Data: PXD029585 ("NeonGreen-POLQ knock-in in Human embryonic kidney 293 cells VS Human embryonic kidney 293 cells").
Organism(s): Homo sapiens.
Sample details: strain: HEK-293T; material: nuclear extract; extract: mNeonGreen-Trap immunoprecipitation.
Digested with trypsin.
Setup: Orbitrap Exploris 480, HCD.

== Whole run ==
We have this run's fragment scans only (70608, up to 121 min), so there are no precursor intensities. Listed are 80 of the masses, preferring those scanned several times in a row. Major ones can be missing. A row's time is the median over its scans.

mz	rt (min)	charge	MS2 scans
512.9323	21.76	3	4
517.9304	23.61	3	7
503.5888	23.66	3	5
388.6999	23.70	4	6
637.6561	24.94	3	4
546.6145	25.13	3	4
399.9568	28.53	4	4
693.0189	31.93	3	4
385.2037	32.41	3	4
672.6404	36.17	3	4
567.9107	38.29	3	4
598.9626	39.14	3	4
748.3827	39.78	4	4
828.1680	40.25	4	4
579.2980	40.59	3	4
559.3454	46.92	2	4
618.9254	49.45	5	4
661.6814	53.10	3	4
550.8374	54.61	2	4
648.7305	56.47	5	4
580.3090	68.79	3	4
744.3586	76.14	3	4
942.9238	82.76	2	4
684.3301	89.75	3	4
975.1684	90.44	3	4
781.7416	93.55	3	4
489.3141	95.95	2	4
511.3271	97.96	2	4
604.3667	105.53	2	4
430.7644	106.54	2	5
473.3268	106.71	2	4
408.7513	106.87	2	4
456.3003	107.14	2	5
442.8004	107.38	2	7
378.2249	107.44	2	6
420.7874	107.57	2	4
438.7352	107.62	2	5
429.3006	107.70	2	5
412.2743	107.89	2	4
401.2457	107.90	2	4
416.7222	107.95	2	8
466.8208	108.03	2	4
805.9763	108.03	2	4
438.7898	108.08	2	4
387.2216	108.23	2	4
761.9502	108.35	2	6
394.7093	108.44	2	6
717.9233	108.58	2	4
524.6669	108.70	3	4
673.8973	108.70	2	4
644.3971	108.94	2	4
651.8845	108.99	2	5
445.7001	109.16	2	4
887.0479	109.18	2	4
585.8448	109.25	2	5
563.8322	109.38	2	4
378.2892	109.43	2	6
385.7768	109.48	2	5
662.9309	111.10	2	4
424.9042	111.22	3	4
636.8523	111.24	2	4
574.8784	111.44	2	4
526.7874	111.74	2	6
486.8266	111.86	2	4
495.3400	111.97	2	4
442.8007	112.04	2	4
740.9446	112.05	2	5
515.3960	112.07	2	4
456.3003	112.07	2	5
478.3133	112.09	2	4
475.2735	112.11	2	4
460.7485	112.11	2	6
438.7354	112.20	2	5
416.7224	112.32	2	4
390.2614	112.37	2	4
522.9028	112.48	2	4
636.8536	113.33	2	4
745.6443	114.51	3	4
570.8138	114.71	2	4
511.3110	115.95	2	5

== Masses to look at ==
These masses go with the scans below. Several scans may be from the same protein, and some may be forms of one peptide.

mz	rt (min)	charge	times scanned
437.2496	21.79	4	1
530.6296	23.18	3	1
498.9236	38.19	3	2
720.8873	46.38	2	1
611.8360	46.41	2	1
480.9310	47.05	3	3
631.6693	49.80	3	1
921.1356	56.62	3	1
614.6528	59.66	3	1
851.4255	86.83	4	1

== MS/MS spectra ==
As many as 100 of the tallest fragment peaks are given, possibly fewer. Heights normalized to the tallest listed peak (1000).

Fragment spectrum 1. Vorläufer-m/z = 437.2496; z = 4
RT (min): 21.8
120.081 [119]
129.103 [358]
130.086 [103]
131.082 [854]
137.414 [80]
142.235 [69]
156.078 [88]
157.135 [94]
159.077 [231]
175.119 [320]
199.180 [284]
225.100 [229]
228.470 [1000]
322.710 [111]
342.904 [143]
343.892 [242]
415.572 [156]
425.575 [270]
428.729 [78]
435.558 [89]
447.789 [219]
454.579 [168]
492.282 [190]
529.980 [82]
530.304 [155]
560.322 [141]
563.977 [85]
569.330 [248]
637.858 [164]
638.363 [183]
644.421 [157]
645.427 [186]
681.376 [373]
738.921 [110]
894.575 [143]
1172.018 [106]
Hits:
1) SALLSHQDIHNKVKR (confidence 0.99)
Source protein: Zinc finger protein with KRAB and SCAN domains 8 (ZKSCAN8, Q15776)
Fragment matches: {"a2": 131.082, "b2": 159.077, "y1": 175.119, "int SH": 225.100, "y5++": 322.710, "y10+++": 425.575, "y7++": 447.789, "y11+++": 454.579, "y12+++": 492.282, "y13+++": 529.980, "y9-H2O++": 560.322, "y9++": 569.330, "y10++": 637.858, "y10++ isotope": 638.363, "y5": 644.421, "y11++": 681.376, "y7": 894.575}

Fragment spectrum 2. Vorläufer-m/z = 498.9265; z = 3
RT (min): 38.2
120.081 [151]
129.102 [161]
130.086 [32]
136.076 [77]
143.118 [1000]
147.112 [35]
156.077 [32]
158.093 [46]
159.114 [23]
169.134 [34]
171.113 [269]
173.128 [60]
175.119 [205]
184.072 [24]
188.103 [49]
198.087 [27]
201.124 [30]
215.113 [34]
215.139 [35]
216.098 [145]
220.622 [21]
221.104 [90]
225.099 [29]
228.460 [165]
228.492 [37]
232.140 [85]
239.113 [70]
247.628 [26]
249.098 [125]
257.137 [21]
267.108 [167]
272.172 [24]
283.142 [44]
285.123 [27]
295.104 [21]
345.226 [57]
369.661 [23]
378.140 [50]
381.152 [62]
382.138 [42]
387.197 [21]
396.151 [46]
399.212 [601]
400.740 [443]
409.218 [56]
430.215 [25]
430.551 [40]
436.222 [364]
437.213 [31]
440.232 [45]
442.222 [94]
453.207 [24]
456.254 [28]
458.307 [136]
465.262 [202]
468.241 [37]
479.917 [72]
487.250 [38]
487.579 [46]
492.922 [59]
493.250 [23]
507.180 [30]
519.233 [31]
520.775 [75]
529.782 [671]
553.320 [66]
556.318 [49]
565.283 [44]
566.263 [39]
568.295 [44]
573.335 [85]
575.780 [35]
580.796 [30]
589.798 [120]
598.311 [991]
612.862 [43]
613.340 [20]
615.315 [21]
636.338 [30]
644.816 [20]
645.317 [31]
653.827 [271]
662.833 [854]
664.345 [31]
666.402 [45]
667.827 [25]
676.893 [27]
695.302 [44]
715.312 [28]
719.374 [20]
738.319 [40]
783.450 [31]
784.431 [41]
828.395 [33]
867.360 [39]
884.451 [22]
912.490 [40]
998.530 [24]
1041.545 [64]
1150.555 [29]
Hits:
1) GLEHEEARDLLGR (confidence 0.99)
Source protein: Zinc finger protein with KRAB and SCAN domains 8 (ZKSCAN8, Q15776)
Fragment matches: {"a2": 143.118, "y1-NH3": 158.093, "b2": 171.113, "y1": 175.119, "y2-NH3": 215.113, "y2": 232.140, "int EH-CO": 239.113, "int EH-H2O": 249.098, "int EH": 267.108, "y3": 345.226, "int EHE-H2O": 378.140, "int EHE": 396.151, "y10+++": 399.212, "y7++": 400.740, "a4": 409.218, "b4": 437.213, "y11+++": 442.222, "b8-NH3++": 453.207, "y8-H2O++": 456.254, "y4": 458.307, "y8++": 465.262, "y12+++": 479.917, "parent-H2O+++": 492.922, "parent-NH3+++": 493.250, "b9++": 519.233, "y9-H2O++": 520.775, "y9++": 529.782, "b5": 566.263, "y5": 573.335, "b10++": 575.780, "y10-NH3++": 589.798, "y10++": 598.311, "y11-H2O++": 653.827, "y11++": 662.833, "b6": 695.302, "y12++": 719.374, "y7-NH3": 783.450, "y8-NH3": 912.490, "b10": 1150.555}

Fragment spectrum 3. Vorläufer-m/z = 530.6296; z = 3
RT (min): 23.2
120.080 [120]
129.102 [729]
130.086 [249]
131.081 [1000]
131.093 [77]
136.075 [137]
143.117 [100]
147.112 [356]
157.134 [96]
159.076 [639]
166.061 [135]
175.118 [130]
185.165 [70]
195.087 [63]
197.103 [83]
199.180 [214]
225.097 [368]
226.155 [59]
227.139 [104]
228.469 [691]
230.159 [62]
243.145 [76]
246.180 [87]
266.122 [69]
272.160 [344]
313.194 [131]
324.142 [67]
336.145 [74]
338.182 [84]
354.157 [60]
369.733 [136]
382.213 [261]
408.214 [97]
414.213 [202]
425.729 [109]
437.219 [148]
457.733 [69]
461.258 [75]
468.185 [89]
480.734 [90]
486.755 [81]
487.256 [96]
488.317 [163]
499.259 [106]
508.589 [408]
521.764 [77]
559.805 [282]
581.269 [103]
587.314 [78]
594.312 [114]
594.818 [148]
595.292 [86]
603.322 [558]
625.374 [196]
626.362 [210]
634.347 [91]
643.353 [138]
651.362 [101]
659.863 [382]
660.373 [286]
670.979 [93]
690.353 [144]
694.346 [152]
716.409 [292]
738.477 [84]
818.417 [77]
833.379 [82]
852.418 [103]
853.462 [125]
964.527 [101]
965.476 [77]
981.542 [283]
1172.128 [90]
Compared with scan 1, this peptide measures about 156.10 Da lighter. Shared peaks include that scan's b2. Moved by the same mass, divided by the ion's charge: scan 1's y5 to 488.317 (y4 here), y7++ to 369.733 (y6++ here), y10++ to 559.805 (y9++ here), y11++ to 603.322 (y10++ here).
Hits:
1) SALLSHQDIHNKVK (confidence 0.99)
Source protein: Zinc finger protein with KRAB and SCAN domains 8 (ZKSCAN8, Q15776)
Fragment matches: {"y1-H2O": 129.102, "y1-NH3": 130.086, "a2": 131.081, "y1": 147.112, "b2": 159.076, "int SH-CO": 197.103, "int SH": 225.097, "int NK": 243.145, "y2": 246.180, "int HQ": 266.122, "b3": 272.160, "y5++": 313.194, "int LSH": 338.182, "y6++": 369.733, "int SHQD": 468.185, "y4": 488.317, "y9++": 559.805, "y10-H2O++": 594.312, "y10-H2O++ isotope": 594.818, "y10++": 603.322, "y5": 625.374, "y11++": 659.863, "y12++": 716.409, "b8": 852.418, "y8-NH3": 964.527, "y8": 981.542}

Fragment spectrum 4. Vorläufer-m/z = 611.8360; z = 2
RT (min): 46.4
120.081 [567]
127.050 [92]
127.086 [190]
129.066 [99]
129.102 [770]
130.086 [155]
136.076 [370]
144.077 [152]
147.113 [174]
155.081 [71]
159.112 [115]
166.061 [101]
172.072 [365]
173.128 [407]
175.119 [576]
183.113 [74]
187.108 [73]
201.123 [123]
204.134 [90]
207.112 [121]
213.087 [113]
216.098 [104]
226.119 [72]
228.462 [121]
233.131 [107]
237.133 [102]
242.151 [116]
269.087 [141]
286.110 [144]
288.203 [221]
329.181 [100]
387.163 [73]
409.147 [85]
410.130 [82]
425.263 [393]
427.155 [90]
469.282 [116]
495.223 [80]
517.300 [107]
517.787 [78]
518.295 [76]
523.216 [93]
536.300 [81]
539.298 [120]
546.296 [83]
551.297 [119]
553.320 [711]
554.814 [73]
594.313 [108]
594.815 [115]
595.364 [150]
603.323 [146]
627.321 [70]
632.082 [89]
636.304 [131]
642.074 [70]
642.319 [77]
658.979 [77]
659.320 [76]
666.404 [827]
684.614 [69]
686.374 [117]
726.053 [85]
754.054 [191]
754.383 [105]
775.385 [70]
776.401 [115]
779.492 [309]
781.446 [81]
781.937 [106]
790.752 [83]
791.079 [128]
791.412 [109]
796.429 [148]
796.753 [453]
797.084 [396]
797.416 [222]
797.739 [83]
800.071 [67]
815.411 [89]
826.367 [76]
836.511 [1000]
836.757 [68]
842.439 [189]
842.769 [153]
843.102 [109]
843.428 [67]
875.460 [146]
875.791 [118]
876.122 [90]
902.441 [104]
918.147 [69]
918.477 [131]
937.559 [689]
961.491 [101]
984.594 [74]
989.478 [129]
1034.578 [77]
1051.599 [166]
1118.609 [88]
Hits:
1) NGNTGLIQHLR (confidence 0.99)
Source protein: Zinc finger protein with KRAB and SCAN domains 8 (ZKSCAN8, Q15776)
Fragment matches: {"a2": 144.077, "b2": 172.072, "y1": 175.119, "b3-NH3": 269.087, "y2": 288.203, "b4": 387.163, "y3": 425.263, "b5-NH3": 427.155, "y8++": 469.282, "y9-H2O++": 517.300, "y9-NH3++": 517.787, "y10-NH3++": 546.296, "y4": 553.320, "y10++": 554.814, "parent-NH3++": 603.323, "y5": 666.404, "y6": 779.492, "y7": 836.511, "y8": 937.559, "y9-NH3": 1034.578, "y9": 1051.599}

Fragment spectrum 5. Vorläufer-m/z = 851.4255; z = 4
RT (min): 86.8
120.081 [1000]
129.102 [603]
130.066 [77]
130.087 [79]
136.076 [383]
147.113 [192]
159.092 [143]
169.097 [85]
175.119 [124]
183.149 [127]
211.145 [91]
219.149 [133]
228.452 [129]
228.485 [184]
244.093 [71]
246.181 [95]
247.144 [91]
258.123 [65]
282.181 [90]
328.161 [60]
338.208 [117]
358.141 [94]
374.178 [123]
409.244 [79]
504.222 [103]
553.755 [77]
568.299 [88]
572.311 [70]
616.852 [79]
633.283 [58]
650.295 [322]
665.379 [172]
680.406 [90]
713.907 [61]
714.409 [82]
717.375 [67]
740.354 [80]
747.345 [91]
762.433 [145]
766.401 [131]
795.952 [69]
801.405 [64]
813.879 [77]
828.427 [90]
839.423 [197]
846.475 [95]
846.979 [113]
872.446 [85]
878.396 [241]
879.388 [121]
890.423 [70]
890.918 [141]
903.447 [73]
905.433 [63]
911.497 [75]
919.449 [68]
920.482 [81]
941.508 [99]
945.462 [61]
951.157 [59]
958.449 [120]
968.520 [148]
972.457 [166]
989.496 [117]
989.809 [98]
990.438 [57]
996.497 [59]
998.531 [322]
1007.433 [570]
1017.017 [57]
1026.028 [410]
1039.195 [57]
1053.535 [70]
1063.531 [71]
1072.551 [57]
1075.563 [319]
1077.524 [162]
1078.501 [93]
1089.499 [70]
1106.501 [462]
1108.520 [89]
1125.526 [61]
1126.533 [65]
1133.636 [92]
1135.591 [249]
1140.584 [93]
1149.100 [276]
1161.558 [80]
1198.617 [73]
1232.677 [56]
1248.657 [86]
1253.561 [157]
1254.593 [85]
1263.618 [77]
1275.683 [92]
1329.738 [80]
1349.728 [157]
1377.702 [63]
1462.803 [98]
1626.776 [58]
Hits:
1) KFMQDPMEVFVDDETKLTLHGLQQYYVK (confidence 0.99)
Source protein: ATP-dependent RNA helicase DDX39A (DDX39A, O00148)
Fragment matches: {"F immonium": 120.081, "y1-H2O": 129.102, "y1-NH3": 130.087, "Y immonium": 136.076, "y1": 147.113, "int VF-CO": 219.149, "int QD": 244.093, "y2": 246.181, "int VF": 247.144, "int PME": 358.141, "b6++": 374.178, "y3": 409.244, "b8++": 504.222, "b9++": 553.755, "y9++": 568.299, "y4": 572.311, "b5": 650.295, "y18+++": 717.375, "b6": 747.345, "y19+++": 766.401, "y13++": 795.952, "y6": 828.427, "y14++": 846.475, "y14++ isotope": 846.979, "b7": 878.396, "y7": 941.508, "y16++": 968.520, "y8": 998.531, "b8": 1007.433, "y17-H2O++": 1017.017, "y17++": 1026.028, "y18++": 1075.563, "a9": 1078.501, "b9": 1106.501, "y9": 1135.591, "y19-NH3++": 1140.584, "y19++": 1149.100, "y20++": 1198.617, "y10": 1248.657, "b10": 1253.561, "y11": 1349.728, "y12": 1462.803}

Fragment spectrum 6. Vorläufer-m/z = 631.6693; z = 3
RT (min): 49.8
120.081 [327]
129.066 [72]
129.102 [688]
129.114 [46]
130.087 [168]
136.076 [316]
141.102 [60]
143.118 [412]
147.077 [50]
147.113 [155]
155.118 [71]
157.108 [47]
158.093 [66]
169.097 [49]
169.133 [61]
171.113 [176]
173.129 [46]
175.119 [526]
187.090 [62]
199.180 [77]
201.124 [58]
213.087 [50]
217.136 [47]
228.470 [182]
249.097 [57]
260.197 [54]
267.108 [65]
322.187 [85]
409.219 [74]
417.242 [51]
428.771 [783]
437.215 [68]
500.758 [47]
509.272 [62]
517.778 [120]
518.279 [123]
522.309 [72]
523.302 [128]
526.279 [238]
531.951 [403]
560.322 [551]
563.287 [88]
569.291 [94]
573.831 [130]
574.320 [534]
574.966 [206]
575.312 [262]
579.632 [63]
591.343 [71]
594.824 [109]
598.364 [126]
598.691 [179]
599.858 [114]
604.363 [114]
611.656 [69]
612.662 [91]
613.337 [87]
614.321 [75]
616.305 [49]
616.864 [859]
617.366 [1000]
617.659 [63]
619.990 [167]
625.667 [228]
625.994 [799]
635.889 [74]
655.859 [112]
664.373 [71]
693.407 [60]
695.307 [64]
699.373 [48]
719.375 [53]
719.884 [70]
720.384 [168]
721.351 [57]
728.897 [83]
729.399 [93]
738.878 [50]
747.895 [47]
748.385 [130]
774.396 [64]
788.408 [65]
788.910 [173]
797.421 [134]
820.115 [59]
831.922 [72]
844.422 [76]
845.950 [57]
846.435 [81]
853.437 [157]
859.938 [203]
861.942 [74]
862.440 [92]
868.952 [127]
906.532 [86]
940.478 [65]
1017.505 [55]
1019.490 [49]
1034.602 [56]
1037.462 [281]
Against scan 2, the neutral mass is about 398.23 Da heavier. Shared peaks include that scan's b2, b4, b6 and y1. Moved by the same mass, divided by the ion's charge: scan 2's y7++ to 599.858 (y10++ here), y8++ to 664.373 (y11++ here), y9++ to 728.897 (y12++ here), y10++ to 797.421 (y13++ here), y10+++ to 531.951 (y13+++ here).
Hits:
1) GLEHEEARDLLGRLER (confidence 0.99)
Source protein: Zinc finger protein with KRAB and SCAN domains 8 (ZKSCAN8, Q15776)
Fragment matches: {"R immonium": 129.114, "a2": 143.118, "y1-H2O": 157.108, "y1-NH3": 158.093, "b2": 171.113, "y1": 175.119, "a4": 409.219, "y3": 417.242, "y7++": 428.771, "b4": 437.215, "y13+++": 531.951, "y14+++": 574.966, "y10-NH3++": 591.343, "y10++": 599.858, "y15+++": 612.662, "y5-NH3": 613.337, "parent-H2O+++": 625.667, "parent-NH3+++": 625.994, "y11-NH3++": 655.859, "y11++": 664.373, "b6": 695.307, "y12-H2O++": 719.884, "y12-NH3++": 720.384, "y12++": 728.897, "y12++ isotope": 729.399, "b13++": 738.878, "y13-H2O++": 788.408, "y13-NH3++": 788.910, "y13++": 797.421, "y14-NH3++": 853.437, "b15++": 859.938, "y14++": 861.942, "y14++ isotope": 862.440, "b9": 1037.462}

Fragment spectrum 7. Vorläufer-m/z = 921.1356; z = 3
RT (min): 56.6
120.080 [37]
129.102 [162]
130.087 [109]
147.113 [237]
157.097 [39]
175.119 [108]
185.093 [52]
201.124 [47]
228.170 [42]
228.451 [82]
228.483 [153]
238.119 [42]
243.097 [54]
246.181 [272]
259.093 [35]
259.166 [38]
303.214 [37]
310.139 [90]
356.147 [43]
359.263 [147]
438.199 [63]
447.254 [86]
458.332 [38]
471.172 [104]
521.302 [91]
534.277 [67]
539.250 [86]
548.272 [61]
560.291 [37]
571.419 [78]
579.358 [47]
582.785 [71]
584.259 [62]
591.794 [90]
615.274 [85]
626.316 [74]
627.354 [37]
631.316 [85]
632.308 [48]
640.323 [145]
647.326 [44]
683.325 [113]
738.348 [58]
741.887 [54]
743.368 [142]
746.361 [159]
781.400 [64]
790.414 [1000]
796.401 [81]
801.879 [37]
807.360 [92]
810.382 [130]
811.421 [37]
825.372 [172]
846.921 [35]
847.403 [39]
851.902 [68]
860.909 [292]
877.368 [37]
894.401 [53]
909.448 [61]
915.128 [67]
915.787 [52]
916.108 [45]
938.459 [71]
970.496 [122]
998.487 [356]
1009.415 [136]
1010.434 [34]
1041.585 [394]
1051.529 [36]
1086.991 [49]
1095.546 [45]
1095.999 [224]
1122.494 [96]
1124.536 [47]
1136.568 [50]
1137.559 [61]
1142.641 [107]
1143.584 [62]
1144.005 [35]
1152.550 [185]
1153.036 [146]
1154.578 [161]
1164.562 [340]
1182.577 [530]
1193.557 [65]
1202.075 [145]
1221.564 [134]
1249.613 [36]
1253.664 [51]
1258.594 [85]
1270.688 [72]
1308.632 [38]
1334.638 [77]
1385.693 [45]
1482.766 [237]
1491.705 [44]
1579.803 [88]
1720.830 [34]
Hits:
1) (+42.01)-AEESRKPSAPSPPDQTPEEDLVIVK (confidence 0.99)
Source protein: Zinc finger protein with KRAB and SCAN domains 8 (ZKSCAN8, Q15776)
Fragment matches: {"y1-H2O": 129.102, "y1-NH3": 130.087, "y1": 147.113, "int PS-CO": 157.097, "int PS": 185.093, "y2-H2O": 228.170, "b2": 243.097, "y2": 246.181, "int EE": 259.093, "int PPD": 310.139, "int PEE": 356.147, "y3": 359.263, "int PPDQ": 438.199, "y4": 458.332, "int PEED": 471.172, "y9++": 521.302, "b10++": 548.272, "y5": 571.419, "b11-H2O++": 582.785, "int PEEDL": 584.259, "b11++": 591.794, "b5": 615.274, "b12-H2O++": 631.316, "b12++": 640.323, "int PEEDLV": 683.325, "y13++": 741.887, "b6": 743.368, "b14++": 746.361, "y14-H2O++": 781.400, "y14++": 790.414, "b15-NH3++": 801.879, "b15++": 810.382, "b16-H2O++": 851.902, "b16++": 860.909, "b17++": 909.448, "parent-H2O+++": 915.128, "a9": 970.496, "b9": 998.487, "y9": 1041.585, "b20-H2O++": 1086.991, "b10": 1095.546, "b20++": 1095.999, "y10": 1142.641, "y21-NH3++": 1143.584, "b21-NH3++": 1144.005, "b21++": 1152.550, "a11": 1154.578, "b11-H2O": 1164.562, "b11": 1182.577, "b22-NH3++": 1193.557, "b22++": 1202.075, "b23-H2O++": 1249.613, "y11-NH3": 1253.664, "b23++": 1258.594, "y11": 1270.688, "y12": 1385.693, "y13": 1482.766, "b14": 1491.705, "y14": 1579.803, "b16": 1720.830}

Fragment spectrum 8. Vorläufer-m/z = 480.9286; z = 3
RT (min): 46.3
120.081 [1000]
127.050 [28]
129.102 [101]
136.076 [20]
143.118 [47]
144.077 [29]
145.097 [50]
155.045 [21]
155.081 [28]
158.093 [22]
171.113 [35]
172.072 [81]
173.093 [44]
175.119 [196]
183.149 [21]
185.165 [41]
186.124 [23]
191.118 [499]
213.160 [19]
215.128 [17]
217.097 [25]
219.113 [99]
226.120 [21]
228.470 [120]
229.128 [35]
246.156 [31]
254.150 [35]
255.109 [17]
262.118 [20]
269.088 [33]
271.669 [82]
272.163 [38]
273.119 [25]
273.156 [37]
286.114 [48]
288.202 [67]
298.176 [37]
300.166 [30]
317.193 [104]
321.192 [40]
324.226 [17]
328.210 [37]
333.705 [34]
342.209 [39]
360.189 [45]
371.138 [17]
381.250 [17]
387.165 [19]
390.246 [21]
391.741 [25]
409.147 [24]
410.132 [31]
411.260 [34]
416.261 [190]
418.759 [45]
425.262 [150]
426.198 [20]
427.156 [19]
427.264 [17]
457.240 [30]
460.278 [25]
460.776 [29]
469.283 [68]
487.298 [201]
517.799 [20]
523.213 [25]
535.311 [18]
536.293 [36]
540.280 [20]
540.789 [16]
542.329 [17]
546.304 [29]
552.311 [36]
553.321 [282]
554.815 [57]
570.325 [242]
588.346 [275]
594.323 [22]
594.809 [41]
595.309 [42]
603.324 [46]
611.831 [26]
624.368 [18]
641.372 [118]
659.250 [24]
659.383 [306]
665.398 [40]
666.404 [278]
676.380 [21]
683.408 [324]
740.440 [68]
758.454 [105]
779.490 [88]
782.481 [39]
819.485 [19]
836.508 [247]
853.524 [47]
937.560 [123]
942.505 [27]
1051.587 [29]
Compared with scan 4, the neutral mass is about 218.11 Da heavier. Shared peaks include that scan's y3, y4, y5, y6, y7, y8, y8++ and y10++.
Hits:
1) AFNGNTGLIQHLR (confidence 0.99)
Source protein: Zinc finger protein with KRAB and SCAN domains 8 (ZKSCAN8, Q15776)
Fragment matches: {"F immonium": 120.081, "int GL-CO": 143.118, "int NG-CO": 144.077, "y1-NH3": 158.093, "int GL": 171.113, "int NG": 172.072, "y1": 175.119, "a2": 191.118, "b2": 219.113, "int GNT-H2O": 255.109, "int FN": 262.118, "int GNT": 273.119, "int NGN": 286.114, "y2": 288.202, "y5++": 333.705, "int NGNT": 387.165, "y6++": 390.246, "y7++": 418.759, "y3": 425.262, "y8-H2O++": 460.278, "y8-H2O++ isotope": 460.776, "y8++": 469.283, "y4-H2O": 535.311, "y4-NH3": 536.293, "y10-NH3++": 546.304, "y4": 553.321, "y10++": 554.815, "y11-NH3++": 603.324, "y11++": 611.831, "y5": 666.404, "y6": 779.490, "y7-NH3": 819.485, "y7": 836.508, "y8": 937.560}
Probable co-eluting peptide: SGKSPILVATAVAAR/3 at m/z 480.96, with y2 246.156, b3 273.156, y3 317.193, b4 360.189, y4 416.261, b5 457.240, y5 487.298, b6 570.325, y6 588.346, y7 659.383, b7 683.408, y8 758.454, b8 782.481

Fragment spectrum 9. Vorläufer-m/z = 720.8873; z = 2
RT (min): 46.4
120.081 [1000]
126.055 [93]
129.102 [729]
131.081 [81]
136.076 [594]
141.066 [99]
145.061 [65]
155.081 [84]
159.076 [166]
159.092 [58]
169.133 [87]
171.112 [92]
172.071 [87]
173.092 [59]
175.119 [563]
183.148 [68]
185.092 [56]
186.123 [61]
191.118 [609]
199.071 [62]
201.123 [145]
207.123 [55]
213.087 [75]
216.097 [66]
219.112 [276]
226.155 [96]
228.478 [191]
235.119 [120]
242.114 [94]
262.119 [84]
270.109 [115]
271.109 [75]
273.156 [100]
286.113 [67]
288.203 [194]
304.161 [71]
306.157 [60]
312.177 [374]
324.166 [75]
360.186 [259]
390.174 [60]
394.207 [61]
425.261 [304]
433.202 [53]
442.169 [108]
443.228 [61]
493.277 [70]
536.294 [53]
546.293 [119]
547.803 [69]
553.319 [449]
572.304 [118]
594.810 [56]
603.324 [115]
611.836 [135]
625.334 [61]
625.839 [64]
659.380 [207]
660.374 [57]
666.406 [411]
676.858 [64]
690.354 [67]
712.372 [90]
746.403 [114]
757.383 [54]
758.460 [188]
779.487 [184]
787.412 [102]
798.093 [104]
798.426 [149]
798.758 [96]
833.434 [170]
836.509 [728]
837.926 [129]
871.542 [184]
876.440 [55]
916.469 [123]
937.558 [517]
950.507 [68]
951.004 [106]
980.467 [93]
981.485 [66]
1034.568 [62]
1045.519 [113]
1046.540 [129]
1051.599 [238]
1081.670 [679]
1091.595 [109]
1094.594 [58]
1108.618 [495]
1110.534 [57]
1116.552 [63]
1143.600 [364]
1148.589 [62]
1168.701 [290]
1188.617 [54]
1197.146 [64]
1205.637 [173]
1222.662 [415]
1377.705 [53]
The same neutral mass as scan 8, in a different charge state and at about the same time. The peaks in common include scan 8's y2, y3, y4, y5, y6, y7, y8 and y11++.
Hits:
1) AFNGNTGLIQHLR (confidence 0.99)
Source protein: Zinc finger protein with KRAB and SCAN domains 8 (ZKSCAN8, Q15776)
Fragment matches: {"F immonium": 120.081, "int GL": 171.112, "int NG": 172.071, "y1": 175.119, "a2": 191.118, "int NT": 216.097, "b2": 219.112, "int FN": 262.119, "int NGN": 286.113, "y2": 288.203, "b4": 390.174, "y3": 425.261, "y4-NH3": 536.294, "y4": 553.319, "y11-NH3++": 603.324, "y11++": 611.836, "y5": 666.406, "y12-NH3++": 676.858, "parent-NH3++": 712.372, "y6": 779.487, "y7": 836.509, "y8": 937.558, "y9-NH3": 1034.568, "y9": 1051.599, "y10-NH3": 1091.595, "y10": 1108.618, "y11-NH3": 1205.637, "y11": 1222.662}
Probable co-eluting peptide: ASETPPPVAQPKPEAPHPGLETTLQER/4 at m/z 720.12, with b2 159.076, y2 304.161, y7 876.440, y9 1046.540, y10 1143.600, y12 1377.705

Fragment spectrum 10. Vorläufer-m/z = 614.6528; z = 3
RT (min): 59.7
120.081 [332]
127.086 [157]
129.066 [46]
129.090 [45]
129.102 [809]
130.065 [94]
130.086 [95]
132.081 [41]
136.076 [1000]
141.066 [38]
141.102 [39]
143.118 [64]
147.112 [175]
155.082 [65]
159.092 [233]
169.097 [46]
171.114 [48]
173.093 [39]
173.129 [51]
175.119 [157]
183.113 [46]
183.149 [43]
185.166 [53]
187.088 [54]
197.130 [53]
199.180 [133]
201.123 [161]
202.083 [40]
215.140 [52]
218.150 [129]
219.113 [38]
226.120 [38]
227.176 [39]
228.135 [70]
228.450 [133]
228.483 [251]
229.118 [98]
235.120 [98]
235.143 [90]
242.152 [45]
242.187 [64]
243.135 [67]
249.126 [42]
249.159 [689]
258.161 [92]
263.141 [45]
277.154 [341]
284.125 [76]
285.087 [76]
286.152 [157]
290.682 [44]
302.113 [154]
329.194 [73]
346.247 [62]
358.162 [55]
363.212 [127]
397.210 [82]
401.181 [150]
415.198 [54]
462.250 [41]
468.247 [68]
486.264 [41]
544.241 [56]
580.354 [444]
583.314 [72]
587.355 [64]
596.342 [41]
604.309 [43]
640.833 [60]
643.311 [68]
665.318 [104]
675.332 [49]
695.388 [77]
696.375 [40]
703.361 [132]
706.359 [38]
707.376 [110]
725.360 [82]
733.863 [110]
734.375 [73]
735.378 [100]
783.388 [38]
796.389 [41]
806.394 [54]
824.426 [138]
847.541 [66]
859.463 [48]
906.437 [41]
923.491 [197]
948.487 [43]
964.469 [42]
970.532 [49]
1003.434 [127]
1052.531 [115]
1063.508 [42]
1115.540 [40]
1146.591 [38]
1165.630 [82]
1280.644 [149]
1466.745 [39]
Hits:
1) LYVWDLEVEDPHKAK (confidence 0.99)
Source protein: Polycomb protein EED (EED, O75530)
Fragment matches: {"y1-H2O": 129.102, "y1-NH3": 130.086, "Y immonium": 136.076, "y1": 147.112, "W immonium": 159.092, "y2-NH3": 201.123, "int LE-CO": 215.140, "y2": 218.150, "int DL": 229.118, "int PH": 235.120, "int YV-CO": 235.143, "y4++": 242.152, "int LE": 243.135, "a2": 249.159, "int YV": 263.141, "b2": 277.154, "y5++": 290.682, "int WD": 302.113, "y3": 346.247, "int DLE": 358.162, "int PHK": 363.212, "int VWD": 401.181, "int WDL": 415.198, "y8++": 462.250, "int WDLE": 544.241, "y5": 580.354, "y10++": 583.314, "y11++": 640.833, "y6": 695.388, "y12-NH3++": 725.360, "y12++": 733.863, "y13++": 783.388, "y7": 824.426, "y8": 923.491, "y9": 1052.531, "y10": 1165.630, "y11": 1280.644, "y12": 1466.745}

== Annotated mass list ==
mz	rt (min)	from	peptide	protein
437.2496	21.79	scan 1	SALLSHQDIHNKVKR	ZKSCAN8
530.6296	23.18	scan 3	SALLSHQDIHNKVK	ZKSCAN8
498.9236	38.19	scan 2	GLEHEEARDLLGR	ZKSCAN8
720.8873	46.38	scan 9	AFNGNTGLIQHLR	ZKSCAN8
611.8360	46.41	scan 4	NGNTGLIQHLR	ZKSCAN8
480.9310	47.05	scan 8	AFNGNTGLIQHLR	ZKSCAN8
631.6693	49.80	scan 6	GLEHEEARDLLGRLER	ZKSCAN8
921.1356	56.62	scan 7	(+42.01)-AEESRKPSAPSPPDQTPEEDLVIVK	ZKSCAN8
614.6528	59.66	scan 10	LYVWDLEVEDPHKAK	EED
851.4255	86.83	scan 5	KFMQDPMEVFVDDETKLTLHGLQQYYVK	DDX39A

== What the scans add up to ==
- Scans 1, 2, 3, 4, 6, 7, 8 and 9: 7 peptides of Zinc finger protein with KRAB and SCAN domains 8 (ZKSCAN8, Q15776). These scans cover residues 2-26, 296-311, 363-377 and 526-538 of its 578 residues.